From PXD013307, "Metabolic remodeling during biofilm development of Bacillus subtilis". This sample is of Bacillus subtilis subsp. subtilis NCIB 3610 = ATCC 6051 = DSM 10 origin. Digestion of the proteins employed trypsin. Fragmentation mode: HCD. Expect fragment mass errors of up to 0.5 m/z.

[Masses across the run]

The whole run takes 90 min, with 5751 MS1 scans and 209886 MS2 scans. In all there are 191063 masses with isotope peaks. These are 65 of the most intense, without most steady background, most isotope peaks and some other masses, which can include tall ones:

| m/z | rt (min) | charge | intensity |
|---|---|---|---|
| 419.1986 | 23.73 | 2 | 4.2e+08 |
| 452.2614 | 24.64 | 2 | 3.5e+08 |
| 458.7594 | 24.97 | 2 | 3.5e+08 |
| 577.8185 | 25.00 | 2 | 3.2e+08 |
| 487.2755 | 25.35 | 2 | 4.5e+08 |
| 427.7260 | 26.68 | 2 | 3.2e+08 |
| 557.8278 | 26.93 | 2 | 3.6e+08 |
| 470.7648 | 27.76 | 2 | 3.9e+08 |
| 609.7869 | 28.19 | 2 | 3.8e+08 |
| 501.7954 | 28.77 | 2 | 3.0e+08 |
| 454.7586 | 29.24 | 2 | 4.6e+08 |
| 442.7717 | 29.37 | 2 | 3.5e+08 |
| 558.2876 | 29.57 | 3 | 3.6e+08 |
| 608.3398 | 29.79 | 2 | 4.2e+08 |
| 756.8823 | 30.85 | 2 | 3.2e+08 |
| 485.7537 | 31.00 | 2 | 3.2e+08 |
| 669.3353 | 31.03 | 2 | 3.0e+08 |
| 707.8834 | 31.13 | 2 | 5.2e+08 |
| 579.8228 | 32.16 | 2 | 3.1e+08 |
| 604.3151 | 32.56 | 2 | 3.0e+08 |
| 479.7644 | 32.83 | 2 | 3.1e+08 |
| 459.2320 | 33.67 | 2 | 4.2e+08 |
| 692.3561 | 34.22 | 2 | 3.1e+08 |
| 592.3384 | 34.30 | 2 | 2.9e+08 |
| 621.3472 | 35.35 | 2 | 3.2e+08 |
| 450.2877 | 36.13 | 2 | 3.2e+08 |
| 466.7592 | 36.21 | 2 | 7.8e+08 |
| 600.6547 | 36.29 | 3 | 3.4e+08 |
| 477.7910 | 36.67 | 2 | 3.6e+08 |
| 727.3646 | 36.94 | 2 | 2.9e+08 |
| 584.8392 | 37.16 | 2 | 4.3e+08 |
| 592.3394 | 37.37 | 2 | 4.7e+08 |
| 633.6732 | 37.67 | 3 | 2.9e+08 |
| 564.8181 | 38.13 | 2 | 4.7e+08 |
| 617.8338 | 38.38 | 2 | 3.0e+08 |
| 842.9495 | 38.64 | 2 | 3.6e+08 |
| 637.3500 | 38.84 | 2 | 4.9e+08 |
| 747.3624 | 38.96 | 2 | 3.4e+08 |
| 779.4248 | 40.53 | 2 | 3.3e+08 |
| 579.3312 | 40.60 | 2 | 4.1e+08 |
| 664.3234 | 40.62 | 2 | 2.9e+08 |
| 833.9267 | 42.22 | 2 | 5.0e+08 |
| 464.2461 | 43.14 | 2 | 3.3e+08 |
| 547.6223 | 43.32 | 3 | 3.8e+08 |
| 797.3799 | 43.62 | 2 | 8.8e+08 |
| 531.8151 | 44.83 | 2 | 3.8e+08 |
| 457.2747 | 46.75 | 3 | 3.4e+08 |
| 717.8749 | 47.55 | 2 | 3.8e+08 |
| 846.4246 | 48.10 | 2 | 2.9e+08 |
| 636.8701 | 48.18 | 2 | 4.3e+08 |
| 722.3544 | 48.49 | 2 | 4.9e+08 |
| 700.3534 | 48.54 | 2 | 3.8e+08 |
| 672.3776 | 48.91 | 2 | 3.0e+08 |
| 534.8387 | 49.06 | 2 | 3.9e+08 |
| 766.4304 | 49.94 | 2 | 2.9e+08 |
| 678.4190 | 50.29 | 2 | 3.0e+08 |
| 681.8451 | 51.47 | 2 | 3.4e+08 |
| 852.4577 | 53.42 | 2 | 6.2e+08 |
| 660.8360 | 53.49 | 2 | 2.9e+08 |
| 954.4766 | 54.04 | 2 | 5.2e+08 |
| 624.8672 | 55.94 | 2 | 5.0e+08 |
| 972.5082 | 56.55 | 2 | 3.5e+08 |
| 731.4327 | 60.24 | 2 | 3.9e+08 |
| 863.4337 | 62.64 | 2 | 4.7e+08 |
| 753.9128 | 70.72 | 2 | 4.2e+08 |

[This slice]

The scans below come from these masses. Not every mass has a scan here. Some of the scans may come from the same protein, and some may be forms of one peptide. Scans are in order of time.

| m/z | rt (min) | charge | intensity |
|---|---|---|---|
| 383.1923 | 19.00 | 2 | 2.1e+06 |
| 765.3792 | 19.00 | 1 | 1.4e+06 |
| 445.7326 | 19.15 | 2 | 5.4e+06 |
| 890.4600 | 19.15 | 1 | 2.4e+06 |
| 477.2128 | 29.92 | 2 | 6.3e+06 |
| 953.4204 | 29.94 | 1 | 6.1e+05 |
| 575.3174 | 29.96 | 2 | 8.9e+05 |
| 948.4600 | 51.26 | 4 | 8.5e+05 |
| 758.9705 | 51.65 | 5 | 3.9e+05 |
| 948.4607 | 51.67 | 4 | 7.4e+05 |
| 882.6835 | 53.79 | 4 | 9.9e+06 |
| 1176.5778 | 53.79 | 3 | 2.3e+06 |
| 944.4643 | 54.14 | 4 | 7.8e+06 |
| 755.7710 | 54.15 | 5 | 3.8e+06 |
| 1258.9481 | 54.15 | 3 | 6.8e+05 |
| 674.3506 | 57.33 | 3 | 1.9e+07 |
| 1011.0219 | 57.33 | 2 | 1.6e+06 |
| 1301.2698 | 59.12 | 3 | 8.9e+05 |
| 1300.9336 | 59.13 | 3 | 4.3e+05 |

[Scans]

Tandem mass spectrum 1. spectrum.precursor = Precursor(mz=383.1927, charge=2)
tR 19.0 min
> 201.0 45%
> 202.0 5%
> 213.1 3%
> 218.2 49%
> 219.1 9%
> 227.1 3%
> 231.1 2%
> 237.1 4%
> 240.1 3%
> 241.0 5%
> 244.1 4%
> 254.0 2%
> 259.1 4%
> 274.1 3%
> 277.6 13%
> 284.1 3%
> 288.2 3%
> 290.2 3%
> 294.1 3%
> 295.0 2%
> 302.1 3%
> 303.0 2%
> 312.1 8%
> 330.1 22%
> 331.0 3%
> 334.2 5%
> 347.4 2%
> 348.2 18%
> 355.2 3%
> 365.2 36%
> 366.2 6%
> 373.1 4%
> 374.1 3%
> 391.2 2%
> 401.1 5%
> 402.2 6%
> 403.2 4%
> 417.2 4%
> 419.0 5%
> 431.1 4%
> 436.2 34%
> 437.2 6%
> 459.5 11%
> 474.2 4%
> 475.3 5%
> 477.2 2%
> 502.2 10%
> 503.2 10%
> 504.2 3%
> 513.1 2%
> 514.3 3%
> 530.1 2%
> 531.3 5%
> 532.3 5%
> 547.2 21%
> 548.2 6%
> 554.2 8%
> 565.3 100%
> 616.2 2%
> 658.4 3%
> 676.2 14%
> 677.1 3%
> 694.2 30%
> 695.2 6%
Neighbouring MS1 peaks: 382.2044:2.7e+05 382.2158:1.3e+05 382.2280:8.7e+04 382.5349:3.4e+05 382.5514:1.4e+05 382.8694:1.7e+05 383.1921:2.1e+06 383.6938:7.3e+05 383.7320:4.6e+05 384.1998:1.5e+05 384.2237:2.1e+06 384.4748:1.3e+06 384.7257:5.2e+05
Proposed peptides:
1. AEEAFAK | very strong
Source protein: Orotate phosphoribosyltransferase (pyrE, P25972)
Peak assignments:
> 201.0 45% (b2)
> 202.0 5% (?)
> 213.1 3% (?)
> 218.2 49% (y2)
> 219.1 9% (?)
> 227.1 3% (?)
> 231.1 2% (?)
> 237.1 4% (?)
> 240.1 3% (?)
> 241.0 5% (?)
> 244.1 4% (?)
> 254.0 2% (?)
> 259.1 4% (?)
> 274.1 3% (?)
> 277.6 13% (?)
> 284.1 3% (?)
> 288.2 3% (?)
> 290.2 3% (?)
> 294.1 3% (?)
> 295.0 2% (?)
> 302.1 3% (a3)
> 303.0 2% (?)
> 312.1 8% (b3-H2O)
> 330.1 22% (b3)
> 331.0 3% (?)
> 334.2 5% (?)
> 347.4 2% (?)
> 348.2 18% (?)
> 355.2 3% (?)
> 365.2 36% (y3)
> 366.2 6% (y3 iso1)
> 373.1 4% (?)
> 374.1 3% (?)
> 391.2 2% (?)
> 401.1 5% (b4)
> 402.2 6% (?)
> 403.2 4% (?)
> 417.2 4% (?)
> 419.0 5% (?)
> 431.1 4% (?)
> 436.2 34% (y4)
> 437.2 6% (y4 iso1)
> 459.5 11% (?)
> 474.2 4% (?)
> 475.3 5% (?)
> 477.2 2% (?)
> 502.2 10% (?)
> 503.2 10% (?)
> 504.2 3% (?)
> 513.1 2% (?)
> 514.3 3% (?)
> 530.1 2% (?)
> 531.3 5% (?)
> 532.3 5% (?)
> 547.2 21% (y5-H2O)
> 548.2 6% (?)
> 554.2 8% (?)
> 565.3 100% (y5)
> 616.2 2% (?)
> 658.4 3% (?)
> 676.2 14% (y6-H2O)
> 677.1 3% (y6-H2O iso1)
> 694.2 30% (y6)
> 695.2 6% (y6 iso1)

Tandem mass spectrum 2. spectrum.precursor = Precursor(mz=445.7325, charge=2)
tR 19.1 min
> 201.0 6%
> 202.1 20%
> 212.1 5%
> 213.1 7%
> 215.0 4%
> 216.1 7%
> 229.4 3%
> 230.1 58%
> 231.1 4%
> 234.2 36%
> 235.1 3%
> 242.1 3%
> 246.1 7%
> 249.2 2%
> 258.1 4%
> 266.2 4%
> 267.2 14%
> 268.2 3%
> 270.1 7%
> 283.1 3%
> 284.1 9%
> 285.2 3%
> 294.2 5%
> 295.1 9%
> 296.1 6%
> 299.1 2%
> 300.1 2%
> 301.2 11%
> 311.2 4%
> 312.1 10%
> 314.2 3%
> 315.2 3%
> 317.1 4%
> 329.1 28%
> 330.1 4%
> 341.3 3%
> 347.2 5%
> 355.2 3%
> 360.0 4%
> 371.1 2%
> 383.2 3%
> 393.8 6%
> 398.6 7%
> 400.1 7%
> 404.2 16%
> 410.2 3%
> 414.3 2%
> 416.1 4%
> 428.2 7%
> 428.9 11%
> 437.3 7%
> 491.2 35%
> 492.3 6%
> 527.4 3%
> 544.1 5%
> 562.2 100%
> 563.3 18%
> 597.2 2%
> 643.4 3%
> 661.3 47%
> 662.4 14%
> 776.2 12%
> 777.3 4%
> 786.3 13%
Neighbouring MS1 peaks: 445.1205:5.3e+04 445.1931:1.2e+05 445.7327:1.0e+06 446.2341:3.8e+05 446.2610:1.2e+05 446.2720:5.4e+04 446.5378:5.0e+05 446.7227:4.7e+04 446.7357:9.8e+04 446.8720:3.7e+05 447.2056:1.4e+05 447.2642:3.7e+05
Proposed peptides:
1. NDVASGISK | very strong
Source protein: Orotate phosphoribosyltransferase (pyrE, P25972)
Peak assignments:
> 201.0 6% (?)
> 202.1 20% (a2)
> 212.1 5% (b2-H2O)
> 213.1 7% (b2-NH3)
> 215.0 4% (?)
> 216.1 7% (y2-H2O)
> 229.4 3% (?)
> 230.1 58% (b2)
> 231.1 4% (?)
> 234.2 36% (y2)
> 235.1 3% (?)
> 242.1 3% (?)
> 246.1 7% (?)
> 249.2 2% (?)
> 258.1 4% (?)
> 266.2 4% (?)
> 267.2 14% (?)
> 268.2 3% (?)
> 270.1 7% (?)
> 283.1 3% (?)
> 284.1 9% (?)
> 285.2 3% (?)
> 294.2 5% (?)
> 295.1 9% (?)
> 296.1 6% (?)
> 299.1 2% (?)
> 300.1 2% (?)
> 301.2 11% (a3)
> 311.2 4% (b3-H2O)
> 312.1 10% (b3-NH3)
> 314.2 3% (?)
> 315.2 3% (?)
> 317.1 4% (?)
> 329.1 28% (b3)
> 330.1 4% (?)
> 341.3 3% (?)
> 347.2 5% (y3)
> 355.2 3% (?)
> 360.0 4% (?)
> 371.1 2% (?)
> 383.2 3% (b4-NH3)
> 393.8 6% (?)
> 398.6 7% (?)
> 400.1 7% (b4)
> 404.2 16% (y4)
> 410.2 3% (?)
> 414.3 2% (?)
> 416.1 4% (?)
> 428.2 7% (?)
> 428.9 11% (?)
> 437.3 7% (?)
> 491.2 35% (y5)
> 492.3 6% (y5 iso1)
> 527.4 3% (?)
> 544.1 5% (?)
> 562.2 100% (y6)
> 563.3 18% (y6 iso1)
> 597.2 2% (?)
> 643.4 3% (y7-H2O)
> 661.3 47% (y7)
> 662.4 14% (y7 iso1)
> 776.2 12% (y8)
> 777.3 4% (y8 iso1)
> 786.3 13% (?)

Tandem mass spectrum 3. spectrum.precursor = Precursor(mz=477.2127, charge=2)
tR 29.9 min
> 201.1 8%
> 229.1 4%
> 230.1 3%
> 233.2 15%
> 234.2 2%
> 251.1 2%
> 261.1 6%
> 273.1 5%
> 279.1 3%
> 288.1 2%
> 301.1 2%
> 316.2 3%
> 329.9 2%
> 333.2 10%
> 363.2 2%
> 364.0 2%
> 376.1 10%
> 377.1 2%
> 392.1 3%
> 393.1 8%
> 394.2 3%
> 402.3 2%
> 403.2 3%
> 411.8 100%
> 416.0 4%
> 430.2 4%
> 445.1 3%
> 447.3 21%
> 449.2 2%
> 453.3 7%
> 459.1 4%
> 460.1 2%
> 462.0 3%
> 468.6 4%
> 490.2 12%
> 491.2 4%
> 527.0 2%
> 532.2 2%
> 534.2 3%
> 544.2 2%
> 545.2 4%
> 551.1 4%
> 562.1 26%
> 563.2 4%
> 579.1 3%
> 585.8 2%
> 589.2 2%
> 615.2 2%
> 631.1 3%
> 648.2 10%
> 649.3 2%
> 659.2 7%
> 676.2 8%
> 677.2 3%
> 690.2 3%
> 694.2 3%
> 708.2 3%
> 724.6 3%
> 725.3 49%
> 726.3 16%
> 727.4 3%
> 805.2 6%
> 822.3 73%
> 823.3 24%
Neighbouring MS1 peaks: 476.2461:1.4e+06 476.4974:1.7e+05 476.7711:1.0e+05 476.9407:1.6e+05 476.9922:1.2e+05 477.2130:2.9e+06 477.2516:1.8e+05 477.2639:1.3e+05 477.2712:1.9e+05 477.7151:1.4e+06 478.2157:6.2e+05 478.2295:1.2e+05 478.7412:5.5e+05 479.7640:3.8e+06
Proposed peptides:
1. MPYDNWK | very strong
Source protein: 3-isopropylmalate dehydratase small subunit (leuD, P94568)
Peak assignments:
> 201.1 8% (a2)
> 229.1 4% (b2)
> 230.1 3% (?)
> 233.2 15% (?)
> 234.2 2% (?)
> 251.1 2% (?)
> 261.1 6% (?)
> 273.1 5% (?)
> 279.1 3% (?)
> 288.1 2% (?)
> 301.1 2% (?)
> 316.2 3% (y2-NH3)
> 329.9 2% (?)
> 333.2 10% (y2)
> 363.2 2% (?)
> 364.0 2% (?)
> 376.1 10% (?)
> 377.1 2% (?)
> 392.1 3% (b3)
> 393.1 8% (?)
> 394.2 3% (?)
> 402.3 2% (?)
> 403.2 3% (?)
> 411.8 100% (y6(2+))
> 416.0 4% (?)
> 430.2 4% (y3-NH3)
> 445.1 3% (?)
> 447.3 21% (y3)
> 449.2 2% (?)
> 453.3 7% (?)
> 459.1 4% (?)
> 460.1 2% (?)
> 462.0 3% (?)
> 468.6 4% (?)
> 490.2 12% (?)
> 491.2 4% (?)
> 527.0 2% (?)
> 532.2 2% (?)
> 534.2 3% (?)
> 544.2 2% (y4-H2O)
> 545.2 4% (?)
> 551.1 4% (?)
> 562.1 26% (y4)
> 563.2 4% (y4 iso1)
> 579.1 3% (?)
> 585.8 2% (?)
> 589.2 2% (?)
> 615.2 2% (?)
> 631.1 3% (?)
> 648.2 10% (?)
> 649.3 2% (?)
> 659.2 7% (?)
> 676.2 8% (?)
> 677.2 3% (?)
> 690.2 3% (?)
> 694.2 3% (?)
> 708.2 3% (?)
> 724.6 3% (?)
> 725.3 49% (y5)
> 726.3 16% (y5 iso1)
> 727.4 3% (?)
> 805.2 6% (?)
> 822.3 73% (y6)
> 823.3 24% (y6 iso1)

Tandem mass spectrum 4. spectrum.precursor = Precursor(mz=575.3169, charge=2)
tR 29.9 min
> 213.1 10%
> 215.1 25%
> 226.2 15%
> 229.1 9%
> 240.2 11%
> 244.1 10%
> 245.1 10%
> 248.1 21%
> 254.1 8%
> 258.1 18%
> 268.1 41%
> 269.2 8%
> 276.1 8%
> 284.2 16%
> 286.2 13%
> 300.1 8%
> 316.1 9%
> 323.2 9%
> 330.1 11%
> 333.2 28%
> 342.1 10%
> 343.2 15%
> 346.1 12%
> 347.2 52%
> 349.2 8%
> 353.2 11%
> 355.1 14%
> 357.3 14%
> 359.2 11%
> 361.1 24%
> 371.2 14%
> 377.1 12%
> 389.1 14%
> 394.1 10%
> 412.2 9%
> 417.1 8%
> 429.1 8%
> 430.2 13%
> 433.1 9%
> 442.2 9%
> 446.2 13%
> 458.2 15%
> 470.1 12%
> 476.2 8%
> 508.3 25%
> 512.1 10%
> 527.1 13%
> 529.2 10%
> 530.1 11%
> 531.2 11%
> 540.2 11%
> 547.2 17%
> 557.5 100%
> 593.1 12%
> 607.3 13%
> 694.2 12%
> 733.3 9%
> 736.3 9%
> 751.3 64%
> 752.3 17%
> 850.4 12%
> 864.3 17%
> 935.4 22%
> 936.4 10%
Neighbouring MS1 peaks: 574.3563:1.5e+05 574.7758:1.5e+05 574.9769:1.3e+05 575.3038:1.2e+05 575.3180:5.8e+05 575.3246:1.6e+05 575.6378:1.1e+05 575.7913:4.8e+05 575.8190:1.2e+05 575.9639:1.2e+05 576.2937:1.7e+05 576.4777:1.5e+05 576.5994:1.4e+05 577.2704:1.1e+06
Proposed peptides:
1. ITAIGTYAPSR | very strong
Source protein: Beta-ketoacyl-[acyl-carrier-protein] synthase III 2 (fabHB, O07600)
Peak assignments:
> 213.1 10% (?)
> 215.1 25% (b2)
> 226.2 15% (?)
> 229.1 9% (?)
> 240.2 11% (?)
> 244.1 10% (?)
> 245.1 10% (?)
> 248.1 21% (?)
> 254.1 8% (?)
> 258.1 18% (a3)
> 268.1 41% (b3-H2O)
> 269.2 8% (?)
> 276.1 8% (?)
> 284.2 16% (?)
> 286.2 13% (b3)
> 300.1 8% (?)
> 316.1 9% (?)
> 323.2 9% (?)
> 330.1 11% (?)
> 333.2 28% (?)
> 342.1 10% (y3-NH3)
> 343.2 15% (?)
> 346.1 12% (?)
> 347.2 52% (?)
> 349.2 8% (?)
> 353.2 11% (?)
> 355.1 14% (?)
> 357.3 14% (?)
> 359.2 11% (y3)
> 361.1 24% (?)
> 371.2 14% (a4)
> 377.1 12% (?)
> 389.1 14% (?)
> 394.1 10% (?)
> 412.2 9% (y4-H2O)
> 417.1 8% (?)
> 429.1 8% (?)
> 430.2 13% (y4)
> 433.1 9% (?)
> 442.2 9% (?)
> 446.2 13% (?)
> 458.2 15% (?)
> 470.1 12% (?)
> 476.2 8% (?)
> 508.3 25% (?)
> 512.1 10% (?)
> 527.1 13% (?)
> 529.2 10% (?)
> 530.1 11% (?)
> 531.2 11% (?)
> 540.2 11% (?)
> 547.2 17% (?)
> 557.5 100% (?)
> 593.1 12% (?)
> 607.3 13% (?)
> 694.2 12% (y6)
> 733.3 9% (?)
> 736.3 9% (?)
> 751.3 64% (y7)
> 752.3 17% (y7 iso1)
> 850.4 12% (?)
> 864.3 17% (y8)
> 935.4 22% (y9)
> 936.4 10% (y9 iso1)

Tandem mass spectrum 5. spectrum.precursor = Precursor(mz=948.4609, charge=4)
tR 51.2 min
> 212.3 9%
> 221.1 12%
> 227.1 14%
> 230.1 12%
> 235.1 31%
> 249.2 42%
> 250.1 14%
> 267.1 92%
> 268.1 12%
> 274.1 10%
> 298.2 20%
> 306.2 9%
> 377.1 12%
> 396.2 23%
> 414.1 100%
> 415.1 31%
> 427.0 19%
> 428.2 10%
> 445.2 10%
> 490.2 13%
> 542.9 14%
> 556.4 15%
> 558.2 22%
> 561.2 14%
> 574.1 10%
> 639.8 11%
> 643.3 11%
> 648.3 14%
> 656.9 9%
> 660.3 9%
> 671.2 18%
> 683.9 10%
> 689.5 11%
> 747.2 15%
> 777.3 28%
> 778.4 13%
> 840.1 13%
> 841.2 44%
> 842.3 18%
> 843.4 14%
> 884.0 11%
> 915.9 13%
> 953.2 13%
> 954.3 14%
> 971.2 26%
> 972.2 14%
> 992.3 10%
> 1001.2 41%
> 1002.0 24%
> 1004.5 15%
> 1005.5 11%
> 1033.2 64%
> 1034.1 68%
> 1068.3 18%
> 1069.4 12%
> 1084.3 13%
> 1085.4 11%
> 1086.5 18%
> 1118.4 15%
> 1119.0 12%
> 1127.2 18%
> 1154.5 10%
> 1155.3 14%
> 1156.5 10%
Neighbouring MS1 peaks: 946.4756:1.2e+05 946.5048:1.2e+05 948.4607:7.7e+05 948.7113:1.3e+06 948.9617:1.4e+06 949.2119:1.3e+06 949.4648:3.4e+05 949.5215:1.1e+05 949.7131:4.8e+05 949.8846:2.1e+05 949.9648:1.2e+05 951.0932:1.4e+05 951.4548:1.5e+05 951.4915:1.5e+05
Proposed peptides:
1. EHFPEAEMIAGTATAGIPHAALAADHLNLPM(ox)C(cam)YVR | very strong
Source protein: Orotate phosphoribosyltransferase (pyrE, P25972)
Peak assignments:
> 212.3 9% (?)
> 221.1 12% (?)
> 227.1 14% (?)
> 230.1 12% (?)
> 235.1 31% (?)
> 249.2 42% (?)
> 250.1 14% (?)
> 267.1 92% (b2)
> 268.1 12% (?)
> 274.1 10% (y2)
> 298.2 20% (?)
> 306.2 9% (?)
> 377.1 12% (?)
> 396.2 23% (?)
> 414.1 100% (b3)
> 415.1 31% (b3 iso1)
> 427.0 19% (?)
> 428.2 10% (?)
> 445.2 10% (?)
> 490.2 13% (?)
> 542.9 14% (b9(2+))
> 556.4 15% (?)
> 558.2 22% (?)
> 561.2 14% (?)
> 574.1 10% (?)
> 639.8 11% (?)
> 643.3 11% (?)
> 648.3 14% (?)
> 656.9 9% (?)
> 660.3 9% (?)
> 671.2 18% (?)
> 683.9 10% (?)
> 689.5 11% (?)
> 747.2 15% (?)
> 777.3 28% (?)
> 778.4 13% (?)
> 840.1 13% (b7)
> 841.2 44% (y6)
> 842.3 18% (y6 iso1)
> 843.4 14% (?)
> 884.0 11% (?)
> 915.9 13% (y16(2+))
> 953.2 13% (b8-H2O)
> 954.3 14% (y7)
> 971.2 26% (b8)
> 972.2 14% (b8 iso1)
> 992.3 10% (?)
> 1001.2 41% (?)
> 1002.0 24% (?)
> 1004.5 15% (?)
> 1005.5 11% (?)
> 1033.2 64% (y18(2+))
> 1034.1 68% (?)
> 1068.3 18% (y8)
> 1069.4 12% (y8 iso1)
> 1084.3 13% (b9)
> 1085.4 11% (b9 iso1)
> 1086.5 18% (?)
> 1118.4 15% (?)
> 1119.0 12% (?)
> 1127.2 18% (?)
> 1154.5 10% (?)
> 1155.3 14% (b10)
> 1156.5 10% (b10 iso1)

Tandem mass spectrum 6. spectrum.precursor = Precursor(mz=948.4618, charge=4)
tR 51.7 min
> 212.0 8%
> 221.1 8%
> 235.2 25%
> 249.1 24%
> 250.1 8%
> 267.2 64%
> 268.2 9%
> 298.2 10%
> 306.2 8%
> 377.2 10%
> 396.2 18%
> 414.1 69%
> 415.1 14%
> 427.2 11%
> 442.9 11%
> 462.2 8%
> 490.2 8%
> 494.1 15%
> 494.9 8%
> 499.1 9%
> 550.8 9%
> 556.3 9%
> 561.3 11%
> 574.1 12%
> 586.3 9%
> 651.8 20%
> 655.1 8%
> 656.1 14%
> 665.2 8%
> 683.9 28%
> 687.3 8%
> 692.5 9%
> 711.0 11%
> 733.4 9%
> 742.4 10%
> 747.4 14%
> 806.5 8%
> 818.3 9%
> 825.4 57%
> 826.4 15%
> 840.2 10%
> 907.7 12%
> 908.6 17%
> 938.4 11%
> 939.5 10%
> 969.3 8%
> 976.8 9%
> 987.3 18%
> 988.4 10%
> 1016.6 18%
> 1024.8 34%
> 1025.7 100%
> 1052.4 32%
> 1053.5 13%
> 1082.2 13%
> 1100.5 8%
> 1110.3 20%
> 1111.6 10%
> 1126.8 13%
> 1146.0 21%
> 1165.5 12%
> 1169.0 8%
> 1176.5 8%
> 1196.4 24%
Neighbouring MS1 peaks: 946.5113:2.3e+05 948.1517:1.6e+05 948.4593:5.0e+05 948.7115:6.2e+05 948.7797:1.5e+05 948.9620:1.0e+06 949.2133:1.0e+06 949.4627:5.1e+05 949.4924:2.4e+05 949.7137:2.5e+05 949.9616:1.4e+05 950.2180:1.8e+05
The same precursor as scan 5 and at about the same time. A modification may sit on another residue here, which would move the fragments between the two sites. Shared peaks include scan 5's b2, b3 and b7.
Proposed peptides:
1. EHFPEAEM(ox)IAGTATAGIPHAALAADHLNLPMC(cam)YVR | very strong
Source protein: Orotate phosphoribosyltransferase (pyrE, P25972)
Peak assignments:
> 212.0 8% (?)
> 221.1 8% (?)
> 235.2 25% (?)
> 249.1 24% (b2-H2O)
> 250.1 8% (?)
> 267.2 64% (b2)
> 268.2 9% (?)
> 298.2 10% (?)
> 306.2 8% (?)
> 377.2 10% (?)
> 396.2 18% (b3-H2O)
> 414.1 69% (b3)
> 415.1 14% (b3 iso1)
> 427.2 11% (?)
> 442.9 11% (?)
> 462.2 8% (?)
> 490.2 8% (?)
> 494.1 15% (b8(2+) or b4-NH3)
> 494.9 8% (?)
> 499.1 9% (?)
> 550.8 9% (b9(2+))
> 556.3 9% (?)
> 561.3 11% (?)
> 574.1 12% (?)
> 586.3 9% (b10(2+))
> 651.8 20% (?)
> 655.1 8% (?)
> 656.1 14% (?)
> 665.2 8% (b12(2+))
> 683.9 28% (?)
> 687.3 8% (?)
> 692.5 9% (?)
> 711.0 11% (?)
> 733.4 9% (?)
> 742.4 10% (?)
> 747.4 14% (?)
> 806.5 8% (?)
> 818.3 9% (?)
> 825.4 57% (y6)
> 826.4 15% (y6 iso1)
> 840.2 10% (b7)
> 907.7 12% (?)
> 908.6 17% (?)
> 938.4 11% (y7)
> 939.5 10% (?)
> 969.3 8% (b8-H2O)
> 976.8 9% (?)
> 987.3 18% (b8)
> 988.4 10% (b8 iso1)
> 1016.6 18% (?)
> 1024.8 34% (b20(2+) or y18(2+))
> 1025.7 100% (?)
> 1052.4 32% (y8)
> 1053.5 13% (y8 iso1)
> 1082.2 13% (?)
> 1100.5 8% (b9)
> 1110.3 20% (y20(2+))
> 1111.6 10% (?)
> 1126.8 13% (y32(3+))
> 1146.0 21% (y21(2+))
> 1165.5 12% (y9)
> 1169.0 8% (?)
> 1176.5 8% (?)
> 1196.4 24% (y22(2+))

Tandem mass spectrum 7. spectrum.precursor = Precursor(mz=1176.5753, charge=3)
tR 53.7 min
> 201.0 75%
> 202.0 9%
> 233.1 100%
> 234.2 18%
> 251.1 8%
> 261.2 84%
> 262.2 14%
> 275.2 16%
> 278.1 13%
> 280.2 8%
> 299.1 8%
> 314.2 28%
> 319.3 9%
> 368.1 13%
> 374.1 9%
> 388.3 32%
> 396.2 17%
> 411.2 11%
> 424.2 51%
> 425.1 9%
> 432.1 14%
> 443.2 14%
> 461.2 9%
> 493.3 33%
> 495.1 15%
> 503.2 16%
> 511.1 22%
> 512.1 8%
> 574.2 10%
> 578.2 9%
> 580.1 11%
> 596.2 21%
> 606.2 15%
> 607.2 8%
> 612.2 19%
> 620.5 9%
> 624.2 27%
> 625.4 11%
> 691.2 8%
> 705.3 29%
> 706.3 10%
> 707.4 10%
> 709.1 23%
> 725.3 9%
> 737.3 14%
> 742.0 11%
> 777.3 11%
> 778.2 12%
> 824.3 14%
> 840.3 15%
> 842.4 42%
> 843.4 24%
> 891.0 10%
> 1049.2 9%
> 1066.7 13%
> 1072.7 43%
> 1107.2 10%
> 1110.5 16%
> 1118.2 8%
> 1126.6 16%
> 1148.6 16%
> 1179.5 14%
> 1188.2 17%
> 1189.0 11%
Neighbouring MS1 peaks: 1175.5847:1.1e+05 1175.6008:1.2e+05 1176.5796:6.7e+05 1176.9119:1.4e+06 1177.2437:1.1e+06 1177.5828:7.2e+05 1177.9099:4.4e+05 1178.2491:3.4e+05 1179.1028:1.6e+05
Proposed peptides:
1. AELPYYSLTDYDTLTEVALENGNIHSDDLKK | very strong
Source protein: Orotate phosphoribosyltransferase (pyrE, P25972)
Peak assignments:
> 201.0 75% (b2)
> 202.0 9% (?)
> 233.1 100% (?)
> 234.2 18% (?)
> 251.1 8% (?)
> 261.2 84% (?)
> 262.2 14% (?)
> 275.2 16% (y2)
> 278.1 13% (?)
> 280.2 8% (?)
> 299.1 8% (?)
> 314.2 28% (b3)
> 319.3 9% (?)
> 368.1 13% (?)
> 374.1 9% (?)
> 388.3 32% (y3)
> 396.2 17% (?)
> 411.2 11% (b4)
> 424.2 51% (?)
> 425.1 9% (?)
> 432.1 14% (?)
> 443.2 14% (?)
> 461.2 9% (?)
> 493.3 33% (?)
> 495.1 15% (?)
> 503.2 16% (y4)
> 511.1 22% (?)
> 512.1 8% (?)
> 574.2 10% (b5)
> 578.2 9% (?)
> 580.1 11% (?)
> 596.2 21% (?)
> 606.2 15% (?)
> 607.2 8% (?)
> 612.2 19% (?)
> 620.5 9% (?)
> 624.2 27% (?)
> 625.4 11% (?)
> 691.2 8% (?)
> 705.3 29% (y6)
> 706.3 10% (y6 iso1)
> 707.4 10% (?)
> 709.1 23% (?)
> 725.3 9% (?)
> 737.3 14% (b6)
> 742.0 11% (y13(2+))
> 777.3 11% (y14(2+))
> 778.2 12% (?)
> 824.3 14% (b7)
> 840.3 15% (?)
> 842.4 42% (y7)
> 843.4 24% (y7 iso1)
> 891.0 10% (?)
> 1049.2 9% (y19(2+))
> 1066.7 13% (?)
> 1072.7 43% (?)
> 1107.2 10% (?)
> 1110.5 16% (?)
> 1118.2 8% (?)
> 1126.6 16% (y10)
> 1148.6 16% (?)
> 1179.5 14% (?)
> 1188.2 17% (y21(2+))
> 1189.0 11% (?)

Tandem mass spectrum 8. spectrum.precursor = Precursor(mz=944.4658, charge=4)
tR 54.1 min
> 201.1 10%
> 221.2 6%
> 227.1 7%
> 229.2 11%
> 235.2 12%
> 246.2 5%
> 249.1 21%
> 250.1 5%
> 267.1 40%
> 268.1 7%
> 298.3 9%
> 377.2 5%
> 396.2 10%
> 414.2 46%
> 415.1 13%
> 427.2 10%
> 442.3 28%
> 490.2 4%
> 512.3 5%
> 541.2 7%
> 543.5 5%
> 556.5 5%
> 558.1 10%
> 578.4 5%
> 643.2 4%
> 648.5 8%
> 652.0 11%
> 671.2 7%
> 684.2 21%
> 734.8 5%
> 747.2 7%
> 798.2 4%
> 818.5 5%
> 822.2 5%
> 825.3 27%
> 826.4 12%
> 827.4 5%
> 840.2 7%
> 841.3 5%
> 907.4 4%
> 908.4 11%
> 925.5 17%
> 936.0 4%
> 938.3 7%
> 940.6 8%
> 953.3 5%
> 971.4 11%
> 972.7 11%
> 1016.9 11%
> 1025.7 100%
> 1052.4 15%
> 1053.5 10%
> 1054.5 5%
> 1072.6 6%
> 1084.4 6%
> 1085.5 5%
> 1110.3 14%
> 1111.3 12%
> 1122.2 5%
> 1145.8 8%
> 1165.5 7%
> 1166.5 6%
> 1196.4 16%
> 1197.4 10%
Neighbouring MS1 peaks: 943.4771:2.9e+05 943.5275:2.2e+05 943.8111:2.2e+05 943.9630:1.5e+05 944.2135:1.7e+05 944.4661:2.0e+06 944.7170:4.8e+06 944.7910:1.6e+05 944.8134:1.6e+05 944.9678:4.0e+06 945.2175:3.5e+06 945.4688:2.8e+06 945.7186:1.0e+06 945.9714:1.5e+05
Compared with scan 5, this peptide measures about 15.98 Da lighter. Shared peaks include scan 5's b2, b3, b7, b8 and b9. Shifted by that mass: scan 5's y6 to 825.3, y7 to 938.3, y8 to 1052.4.
Proposed peptides:
1. EHFPEAEMIAGTATAGIPHAALAADHLNLPMC(cam)YVR | very strong
Source protein: Orotate phosphoribosyltransferase (pyrE, P25972)
Peak assignments:
> 201.1 10% (?)
> 221.2 6% (?)
> 227.1 7% (?)
> 229.2 11% (?)
> 235.2 12% (?)
> 246.2 5% (?)
> 249.1 21% (b2-H2O)
> 250.1 5% (?)
> 267.1 40% (b2)
> 268.1 7% (?)
> 298.3 9% (?)
> 377.2 5% (?)
> 396.2 10% (b3-H2O)
> 414.2 46% (b3)
> 415.1 13% (b3 iso1)
> 427.2 10% (?)
> 442.3 28% (?)
> 490.2 4% (?)
> 512.3 5% (?)
> 541.2 7% (?)
> 543.5 5% (?)
> 556.5 5% (?)
> 558.1 10% (?)
> 578.4 5% (b10(2+))
> 643.2 4% (?)
> 648.5 8% (?)
> 652.0 11% (?)
> 671.2 7% (?)
> 684.2 21% (?)
> 734.8 5% (?)
> 747.2 7% (?)
> 798.2 4% (?)
> 818.5 5% (?)
> 822.2 5% (b7-H2O)
> 825.3 27% (y6)
> 826.4 12% (y6 iso1)
> 827.4 5% (?)
> 840.2 7% (b7)
> 841.3 5% (b7 iso1)
> 907.4 4% (?)
> 908.4 11% (b27(3+) or y16(2+))
> 925.5 17% (?)
> 936.0 4% (?)
> 938.3 7% (y7)
> 940.6 8% (?)
> 953.3 5% (b8-H2O)
> 971.4 11% (b8)
> 972.7 11% (?)
> 1016.9 11% (?)
> 1025.7 100% (?)
> 1052.4 15% (y8)
> 1053.5 10% (y8 iso1)
> 1054.5 5% (?)
> 1072.6 6% (y19-H2O(2+))
> 1084.4 6% (b9)
> 1085.5 5% (b9 iso1)
> 1110.3 14% (y20(2+))
> 1111.3 12% (?)
> 1122.2 5% (?)
> 1145.8 8% (?)
> 1165.5 7% (y9)
> 1166.5 6% (y9 iso1)
> 1196.4 16% (y22(2+))
> 1197.4 10% (?)

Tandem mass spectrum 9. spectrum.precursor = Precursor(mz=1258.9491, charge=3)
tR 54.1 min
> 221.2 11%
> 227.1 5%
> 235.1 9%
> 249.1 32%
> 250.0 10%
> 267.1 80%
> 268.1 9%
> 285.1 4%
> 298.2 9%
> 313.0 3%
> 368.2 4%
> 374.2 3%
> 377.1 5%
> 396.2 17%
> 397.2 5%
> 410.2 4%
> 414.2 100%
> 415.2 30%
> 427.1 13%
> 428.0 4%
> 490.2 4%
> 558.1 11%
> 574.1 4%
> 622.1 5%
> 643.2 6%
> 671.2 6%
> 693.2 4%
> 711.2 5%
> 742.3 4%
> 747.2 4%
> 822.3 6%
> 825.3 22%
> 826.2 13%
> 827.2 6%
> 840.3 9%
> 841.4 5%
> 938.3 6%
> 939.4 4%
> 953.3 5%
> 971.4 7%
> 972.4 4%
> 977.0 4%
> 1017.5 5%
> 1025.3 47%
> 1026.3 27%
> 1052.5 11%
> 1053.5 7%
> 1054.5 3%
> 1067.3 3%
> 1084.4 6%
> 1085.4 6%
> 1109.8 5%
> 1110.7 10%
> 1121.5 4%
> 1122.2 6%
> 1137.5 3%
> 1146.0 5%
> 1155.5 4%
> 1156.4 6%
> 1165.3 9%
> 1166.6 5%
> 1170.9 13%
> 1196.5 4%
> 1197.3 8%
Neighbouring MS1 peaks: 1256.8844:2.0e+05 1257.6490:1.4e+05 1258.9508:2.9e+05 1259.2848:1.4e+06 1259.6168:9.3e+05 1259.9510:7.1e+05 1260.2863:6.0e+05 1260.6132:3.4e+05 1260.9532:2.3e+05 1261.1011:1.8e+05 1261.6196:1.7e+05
Same neutral mass as scan 8, in a different charge state and at about the same time. Recurring here: scan 8's b2, b3, b7, b8, b9, y6 and y8.
Proposed peptides:
1. EHFPEAEMIAGTATAGIPHAALAADHLNLPMC(cam)YVR | strong
Source protein: Orotate phosphoribosyltransferase (pyrE, P25972)
Peak assignments:
> 221.2 11% (?)
> 227.1 5% (?)
> 235.1 9% (?)
> 249.1 32% (b2-H2O)
> 250.0 10% (?)
> 267.1 80% (b2)
> 268.1 9% (?)
> 285.1 4% (?)
> 298.2 9% (?)
> 313.0 3% (?)
> 368.2 4% (?)
> 374.2 3% (?)
> 377.1 5% (?)
> 396.2 17% (b3-H2O)
> 397.2 5% (b3-H2O iso1)
> 410.2 4% (?)
> 414.2 100% (b3)
> 415.2 30% (b3 iso1)
> 427.1 13% (?)
> 428.0 4% (?)
> 490.2 4% (?)
> 558.1 11% (?)
> 574.1 4% (?)
> 622.1 5% (?)
> 643.2 6% (?)
> 671.2 6% (?)
> 693.2 4% (?)
> 711.2 5% (?)
> 742.3 4% (?)
> 747.2 4% (?)
> 822.3 6% (?)
> 825.3 22% (y6)
> 826.2 13% (y6 iso1)
> 827.2 6% (?)
> 840.3 9% (b7)
> 841.4 5% (b7 iso1)
> 938.3 6% (?)
> 939.4 4% (?)
> 953.3 5% (b8-H2O)
> 971.4 7% (b8)
> 972.4 4% (b8 iso1)
> 977.0 4% (?)
> 1017.5 5% (?)
> 1025.3 47% (y18(2+))
> 1026.3 27% (?)
> 1052.5 11% (y8)
> 1053.5 7% (y8 iso1)
> 1054.5 3% (?)
> 1067.3 3% (?)
> 1084.4 6% (b9)
> 1085.4 6% (?)
> 1109.8 5% (?)
> 1110.7 10% (?)
> 1121.5 4% (?)
> 1122.2 6% (?)
> 1137.5 3% (?)
> 1146.0 5% (?)
> 1155.5 4% (b10)
> 1156.4 6% (?)
> 1165.3 9% (?)
> 1166.6 5% (?)
> 1170.9 13% (?)
> 1196.5 4% (?)
> 1197.3 8% (?)

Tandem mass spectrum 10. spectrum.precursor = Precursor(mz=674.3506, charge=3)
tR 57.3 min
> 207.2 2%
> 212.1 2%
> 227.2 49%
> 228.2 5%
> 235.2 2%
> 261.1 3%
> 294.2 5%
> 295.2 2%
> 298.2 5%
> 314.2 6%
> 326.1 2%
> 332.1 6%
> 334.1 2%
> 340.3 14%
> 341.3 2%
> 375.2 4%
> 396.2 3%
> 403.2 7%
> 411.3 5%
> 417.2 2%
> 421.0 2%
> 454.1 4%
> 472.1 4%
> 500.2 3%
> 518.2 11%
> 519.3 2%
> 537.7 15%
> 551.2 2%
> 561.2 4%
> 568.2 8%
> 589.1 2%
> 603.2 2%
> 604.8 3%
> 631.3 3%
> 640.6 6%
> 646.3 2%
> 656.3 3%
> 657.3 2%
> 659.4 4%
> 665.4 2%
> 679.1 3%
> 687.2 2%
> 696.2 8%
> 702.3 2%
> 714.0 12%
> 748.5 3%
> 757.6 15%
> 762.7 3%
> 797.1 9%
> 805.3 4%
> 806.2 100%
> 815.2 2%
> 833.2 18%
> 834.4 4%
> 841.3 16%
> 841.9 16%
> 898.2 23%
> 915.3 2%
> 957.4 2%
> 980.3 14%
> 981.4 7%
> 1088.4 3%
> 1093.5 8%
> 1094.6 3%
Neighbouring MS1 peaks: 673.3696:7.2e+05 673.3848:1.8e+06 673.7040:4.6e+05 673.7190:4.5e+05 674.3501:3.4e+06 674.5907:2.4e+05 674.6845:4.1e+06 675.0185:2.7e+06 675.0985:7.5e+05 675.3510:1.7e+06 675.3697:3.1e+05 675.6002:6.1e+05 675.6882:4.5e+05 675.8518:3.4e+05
Proposed peptides:
1. IIIAPSFADIFHQNC(cam)FK | very strong
Source protein: 3-isopropylmalate dehydratase small subunit (leuD, P94568)
Peak assignments:
> 207.2 2% (?)
> 212.1 2% (?)
> 227.2 49% (b2)
> 228.2 5% (?)
> 235.2 2% (?)
> 261.1 3% (?)
> 294.2 5% (y2)
> 295.2 2% (?)
> 298.2 5% (?)
> 314.2 6% (?)
> 326.1 2% (?)
> 332.1 6% (?)
> 334.1 2% (?)
> 340.3 14% (b3)
> 341.3 2% (?)
> 375.2 4% (?)
> 396.2 3% (?)
> 403.2 7% (?)
> 411.3 5% (b4)
> 417.2 2% (?)
> 421.0 2% (?)
> 454.1 4% (y3)
> 472.1 4% (?)
> 500.2 3% (?)
> 518.2 11% (?)
> 519.3 2% (?)
> 537.7 15% (y13(3+))
> 551.2 2% (y4-NH3)
> 561.2 4% (?)
> 568.2 8% (y4)
> 589.1 2% (?)
> 603.2 2% (?)
> 604.8 3% (y9(2+))
> 631.3 3% (?)
> 640.6 6% (?)
> 646.3 2% (?)
> 656.3 3% (?)
> 657.3 2% (?)
> 659.4 4% (?)
> 665.4 2% (?)
> 679.1 3% (?)
> 687.2 2% (?)
> 696.2 8% (y5)
> 702.3 2% (?)
> 714.0 12% (y11(2+))
> 748.5 3% (?)
> 757.6 15% (y12(2+))
> 762.7 3% (?)
> 797.1 9% (?)
> 805.3 4% (?)
> 806.2 100% (y13(2+))
> 815.2 2% (?)
> 833.2 18% (y6)
> 834.4 4% (y6 iso1)
> 841.3 16% (y14(2+))
> 841.9 16% (?)
> 898.2 23% (y15(2+))
> 915.3 2% (?)
> 957.4 2% (?)
> 980.3 14% (y7)
> 981.4 7% (y7 iso1)
> 1088.4 3% (?)
> 1093.5 8% (y8)
> 1094.6 3% (y8 iso1)

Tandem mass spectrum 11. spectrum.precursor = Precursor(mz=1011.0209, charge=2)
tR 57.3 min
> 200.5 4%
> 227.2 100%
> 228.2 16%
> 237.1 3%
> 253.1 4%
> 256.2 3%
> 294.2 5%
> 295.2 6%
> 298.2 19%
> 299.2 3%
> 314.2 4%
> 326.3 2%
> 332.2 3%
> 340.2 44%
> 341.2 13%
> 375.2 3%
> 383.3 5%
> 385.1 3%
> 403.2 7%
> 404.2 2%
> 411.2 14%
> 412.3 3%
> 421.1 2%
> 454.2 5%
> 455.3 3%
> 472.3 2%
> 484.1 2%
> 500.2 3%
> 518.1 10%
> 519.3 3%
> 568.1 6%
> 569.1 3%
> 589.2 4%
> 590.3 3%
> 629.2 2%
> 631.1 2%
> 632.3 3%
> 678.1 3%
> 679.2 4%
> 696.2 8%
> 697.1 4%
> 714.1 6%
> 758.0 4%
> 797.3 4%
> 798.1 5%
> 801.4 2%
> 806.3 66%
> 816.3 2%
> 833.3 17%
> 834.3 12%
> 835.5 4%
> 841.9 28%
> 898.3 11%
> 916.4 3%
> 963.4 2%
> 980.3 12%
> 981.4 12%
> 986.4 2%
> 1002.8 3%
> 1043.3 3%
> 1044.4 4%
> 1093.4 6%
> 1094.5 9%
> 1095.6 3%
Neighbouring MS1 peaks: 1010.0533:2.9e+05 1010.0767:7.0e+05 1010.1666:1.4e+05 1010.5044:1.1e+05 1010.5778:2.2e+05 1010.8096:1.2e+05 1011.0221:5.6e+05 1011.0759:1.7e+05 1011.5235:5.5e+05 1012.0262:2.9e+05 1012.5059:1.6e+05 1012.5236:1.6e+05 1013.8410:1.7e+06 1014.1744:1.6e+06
The same neutral mass as scan 10, at another charge and at about the same time. The peaks in common include that scan's y3, y4, y5, y6, y7, y8, y13(2+) and y15(2+).
Proposed peptides:
1. IIIAPSFADIFHQNC(cam)FK | very strong
Source protein: 3-isopropylmalate dehydratase small subunit (leuD, P94568)
Peak assignments:
> 200.5 4% (?)
> 227.2 100% (b2)
> 228.2 16% (?)
> 237.1 3% (?)
> 253.1 4% (?)
> 256.2 3% (?)
> 294.2 5% (y2)
> 295.2 6% (?)
> 298.2 19% (?)
> 299.2 3% (?)
> 314.2 4% (?)
> 326.3 2% (?)
> 332.2 3% (?)
> 340.2 44% (b3)
> 341.2 13% (?)
> 375.2 3% (?)
> 383.3 5% (a4)
> 385.1 3% (?)
> 403.2 7% (?)
> 404.2 2% (?)
> 411.2 14% (b4)
> 412.3 3% (b4 iso1)
> 421.1 2% (?)
> 454.2 5% (y3)
> 455.3 3% (?)
> 472.3 2% (?)
> 484.1 2% (?)
> 500.2 3% (?)
> 518.1 10% (?)
> 519.3 3% (?)
> 568.1 6% (y4)
> 569.1 3% (y4 iso1)
> 589.2 4% (?)
> 590.3 3% (?)
> 629.2 2% (?)
> 631.1 2% (?)
> 632.3 3% (?)
> 678.1 3% (?)
> 679.2 4% (y5-NH3)
> 696.2 8% (y5)
> 697.1 4% (y5 iso1)
> 714.1 6% (?)
> 758.0 4% (?)
> 797.3 4% (?)
> 798.1 5% (?)
> 801.4 2% (?)
> 806.3 66% (y13(2+))
> 816.3 2% (y6-NH3)
> 833.3 17% (y6)
> 834.3 12% (y6 iso1)
> 835.5 4% (?)
> 841.9 28% (y14(2+))
> 898.3 11% (y15(2+))
> 916.4 3% (?)
> 963.4 2% (y7-NH3)
> 980.3 12% (y7)
> 981.4 12% (?)
> 986.4 2% (?)
> 1002.8 3% (?)
> 1043.3 3% (?)
> 1044.4 4% (?)
> 1093.4 6% (y8)
> 1094.5 9% (?)
> 1095.6 3% (?)

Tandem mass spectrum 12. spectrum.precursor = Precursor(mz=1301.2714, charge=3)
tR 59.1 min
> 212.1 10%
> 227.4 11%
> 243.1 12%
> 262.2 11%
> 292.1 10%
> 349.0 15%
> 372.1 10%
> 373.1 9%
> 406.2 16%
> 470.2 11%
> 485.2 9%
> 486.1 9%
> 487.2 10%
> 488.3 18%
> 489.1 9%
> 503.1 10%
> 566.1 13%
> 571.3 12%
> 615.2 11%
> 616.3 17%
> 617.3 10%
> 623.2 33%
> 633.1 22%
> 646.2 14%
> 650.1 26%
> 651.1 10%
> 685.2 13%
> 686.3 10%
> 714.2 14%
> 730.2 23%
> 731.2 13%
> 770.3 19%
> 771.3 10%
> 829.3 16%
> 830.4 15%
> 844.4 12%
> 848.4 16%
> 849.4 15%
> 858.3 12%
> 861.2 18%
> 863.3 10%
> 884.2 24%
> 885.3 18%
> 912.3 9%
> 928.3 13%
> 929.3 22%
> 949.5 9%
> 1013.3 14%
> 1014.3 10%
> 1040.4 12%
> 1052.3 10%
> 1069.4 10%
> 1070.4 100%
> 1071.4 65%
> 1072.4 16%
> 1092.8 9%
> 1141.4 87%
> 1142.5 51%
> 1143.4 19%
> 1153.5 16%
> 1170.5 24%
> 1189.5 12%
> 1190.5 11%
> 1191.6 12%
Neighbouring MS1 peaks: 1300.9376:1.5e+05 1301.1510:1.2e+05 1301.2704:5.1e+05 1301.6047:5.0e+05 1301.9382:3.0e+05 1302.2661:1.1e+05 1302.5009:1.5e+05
Proposed peptides:
1. YDANGEPNPEFELNQPVYQGASILIAGENFGC(cam)GSSR with an M+1 precursor | strong
Source protein: 3-isopropylmalate dehydratase small subunit (leuD, P94568)
Peak assignments:
> 212.1 10% (?)
> 227.4 11% (?)
> 243.1 12% (?)
> 262.2 11% (y2)
> 292.1 10% (?)
> 349.0 15% (y3)
> 372.1 10% (?)
> 373.1 9% (?)
> 406.2 16% (y4)
> 470.2 11% (?)
> 485.2 9% (?)
> 486.1 9% (?)
> 487.2 10% (?)
> 488.3 18% (?)
> 489.1 9% (?)
> 503.1 10% (b5-H2O)
> 566.1 13% (y5)
> 571.3 12% (y11(2+))
> 615.2 11% (?)
> 616.3 17% (?)
> 617.3 10% (?)
> 623.2 33% (y6)
> 633.1 22% (?)
> 646.2 14% (?)
> 650.1 26% (b6)
> 651.1 10% (b6 iso1)
> 685.2 13% (?)
> 686.3 10% (?)
> 714.2 14% (?)
> 730.2 23% (b7-NH3)
> 731.2 13% (b7-NH3 iso1)
> 770.3 19% (y7)
> 771.3 10% (y7 iso1)
> 829.3 16% (?)
> 830.4 15% (?)
> 844.4 12% (?)
> 848.4 16% (y17(2+))
> 849.4 15% (?)
> 858.3 12% (?)
> 861.2 18% (b8)
> 863.3 10% (?)
> 884.2 24% (y8)
> 885.3 18% (?)
> 912.3 9% (y18(2+))
> 928.3 13% (?)
> 929.3 22% (?)
> 949.5 9% (?)
> 1013.3 14% (y9)
> 1014.3 10% (y9 iso1)
> 1040.4 12% (?)
> 1052.3 10% (y10-H2O)
> 1069.4 10% (b10-H2O)
> 1070.4 100% (y10)
> 1071.4 65% (y10 iso1)
> 1072.4 16% (?)
> 1092.8 9% (?)
> 1141.4 87% (y11)
> 1142.5 51% (y11 iso1)
> 1143.4 19% (?)
> 1153.5 16% (?)
> 1170.5 24% (?)
> 1189.5 12% (?)
> 1190.5 11% (?)
> 1191.6 12% (?)

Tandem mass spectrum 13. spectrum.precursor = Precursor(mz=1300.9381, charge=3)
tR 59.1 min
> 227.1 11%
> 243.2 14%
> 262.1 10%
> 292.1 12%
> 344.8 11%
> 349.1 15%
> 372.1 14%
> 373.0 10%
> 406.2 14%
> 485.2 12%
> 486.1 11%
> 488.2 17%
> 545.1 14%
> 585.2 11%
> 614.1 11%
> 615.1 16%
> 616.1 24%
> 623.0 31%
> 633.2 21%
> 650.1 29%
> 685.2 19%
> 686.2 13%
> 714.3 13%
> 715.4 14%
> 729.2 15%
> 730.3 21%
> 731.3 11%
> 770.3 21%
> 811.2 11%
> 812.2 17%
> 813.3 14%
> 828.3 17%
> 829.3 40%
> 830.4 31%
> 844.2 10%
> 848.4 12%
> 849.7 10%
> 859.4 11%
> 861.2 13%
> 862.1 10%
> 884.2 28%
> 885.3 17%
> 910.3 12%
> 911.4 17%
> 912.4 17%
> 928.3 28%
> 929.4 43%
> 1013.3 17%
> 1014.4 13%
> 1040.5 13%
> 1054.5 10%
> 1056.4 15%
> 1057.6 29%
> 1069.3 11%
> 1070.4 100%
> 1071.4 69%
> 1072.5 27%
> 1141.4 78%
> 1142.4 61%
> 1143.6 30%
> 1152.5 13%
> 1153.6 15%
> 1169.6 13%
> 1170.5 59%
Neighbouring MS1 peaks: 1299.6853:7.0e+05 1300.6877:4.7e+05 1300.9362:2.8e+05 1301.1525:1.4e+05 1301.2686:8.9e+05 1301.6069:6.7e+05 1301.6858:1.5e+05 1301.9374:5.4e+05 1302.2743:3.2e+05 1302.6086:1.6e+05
Proposed peptides:
1. YDANGEPNPEFELNQPVYQGASILIAGENFGC(cam)GSSR | strong
Source protein: 3-isopropylmalate dehydratase small subunit (leuD, P94568)
Peak assignments:
> 227.1 11% (?)
> 243.2 14% (?)
> 262.1 10% (y2)
> 292.1 12% (?)
> 344.8 11% (?)
> 349.1 15% (y3)
> 372.1 14% (?)
> 373.0 10% (?)
> 406.2 14% (y4)
> 485.2 12% (?)
> 486.1 11% (?)
> 488.2 17% (?)
> 545.1 14% (?)
> 585.2 11% (?)
> 614.1 11% (?)
> 615.1 16% (?)
> 616.1 24% (?)
> 623.0 31% (y6)
> 633.2 21% (b6-NH3)
> 650.1 29% (b6)
> 685.2 19% (?)
> 686.2 13% (?)
> 714.3 13% (?)
> 715.4 14% (?)
> 729.2 15% (b7-H2O)
> 730.3 21% (?)
> 731.3 11% (?)
> 770.3 21% (y7)
> 811.2 11% (?)
> 812.2 17% (?)
> 813.3 14% (?)
> 828.3 17% (?)
> 829.3 40% (?)
> 830.4 31% (?)
> 844.2 10% (b8-NH3)
> 848.4 12% (y17(2+))
> 849.7 10% (?)
> 859.4 11% (?)
> 861.2 13% (b8)
> 862.1 10% (?)
> 884.2 28% (y8)
> 885.3 17% (y8 iso1)
> 910.3 12% (?)
> 911.4 17% (?)
> 912.4 17% (y18(2+))
> 928.3 28% (?)
> 929.4 43% (?)
> 1013.3 17% (y9)
> 1014.4 13% (y9 iso1)
> 1040.5 13% (?)
> 1054.5 10% (?)
> 1056.4 15% (?)
> 1057.6 29% (?)
> 1069.3 11% (b10-H2O)
> 1070.4 100% (y10)
> 1071.4 69% (y10 iso1)
> 1072.5 27% (?)
> 1141.4 78% (y11)
> 1142.4 61% (y11 iso1)
> 1143.6 30% (?)
> 1152.5 13% (?)
> 1153.6 15% (?)
> 1169.6 13% (?)
> 1170.5 59% (?)

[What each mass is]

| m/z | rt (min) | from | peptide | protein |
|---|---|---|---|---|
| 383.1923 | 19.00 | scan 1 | AEEAFAK | pyrE |
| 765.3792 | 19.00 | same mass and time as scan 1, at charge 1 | AEEAFAK | pyrE |
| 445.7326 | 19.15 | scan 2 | NDVASGISK | pyrE |
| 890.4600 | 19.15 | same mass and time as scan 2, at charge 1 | NDVASGISK | pyrE |
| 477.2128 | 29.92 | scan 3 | MPYDNWK | leuD |
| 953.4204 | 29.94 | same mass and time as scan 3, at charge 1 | MPYDNWK | leuD |
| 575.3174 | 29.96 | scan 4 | ITAIGTYAPSR | fabHB |
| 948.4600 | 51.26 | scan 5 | EHFPEAEMIAGTATAGIPHAALAADHLNLPM(ox)C(cam)YVR | pyrE |
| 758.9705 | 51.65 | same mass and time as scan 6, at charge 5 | EHFPEAEM(ox)IAGTATAGIPHAALAADHLNLPMC(cam)YVR | pyrE |
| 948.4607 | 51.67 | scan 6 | EHFPEAEM(ox)IAGTATAGIPHAALAADHLNLPMC(cam)YVR | pyrE |
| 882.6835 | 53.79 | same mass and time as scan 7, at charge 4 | AELPYYSLTDYDTLTEVALENGNIHSDDLKK | pyrE |
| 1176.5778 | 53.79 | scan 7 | AELPYYSLTDYDTLTEVALENGNIHSDDLKK | pyrE |
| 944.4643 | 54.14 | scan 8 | EHFPEAEMIAGTATAGIPHAALAADHLNLPMC(cam)YVR | pyrE |
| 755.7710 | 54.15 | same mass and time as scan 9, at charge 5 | EHFPEAEMIAGTATAGIPHAALAADHLNLPMC(cam)YVR | pyrE |
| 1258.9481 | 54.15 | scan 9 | EHFPEAEMIAGTATAGIPHAALAADHLNLPMC(cam)YVR | pyrE |
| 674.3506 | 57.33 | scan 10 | IIIAPSFADIFHQNC(cam)FK | leuD |
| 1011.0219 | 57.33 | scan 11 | IIIAPSFADIFHQNC(cam)FK | leuD |
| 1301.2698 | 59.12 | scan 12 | YDANGEPNPEFELNQPVYQGASILIAGENFGC(cam)GSSR with an M+1 precursor | leuD |
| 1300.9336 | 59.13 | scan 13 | YDANGEPNPEFELNQPVYQGASILIAGENFGC(cam)GSSR | leuD |

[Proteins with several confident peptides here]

- Scans 1, 2, 5, 6, 7, 8 and 9: 4 peptides of Orotate phosphoribosyltransferase (pyrE, P25972). These scans cover residues 54-62, 66-100 and 163-200 of its 216 residues.
- Scans 3, 10, 11, 12 and 13: 3 peptides of 3-isopropylmalate dehydratase small subunit (leuD, P94568). These scans cover residues 48-83, 97-113 and 121-127 of its 199 residues.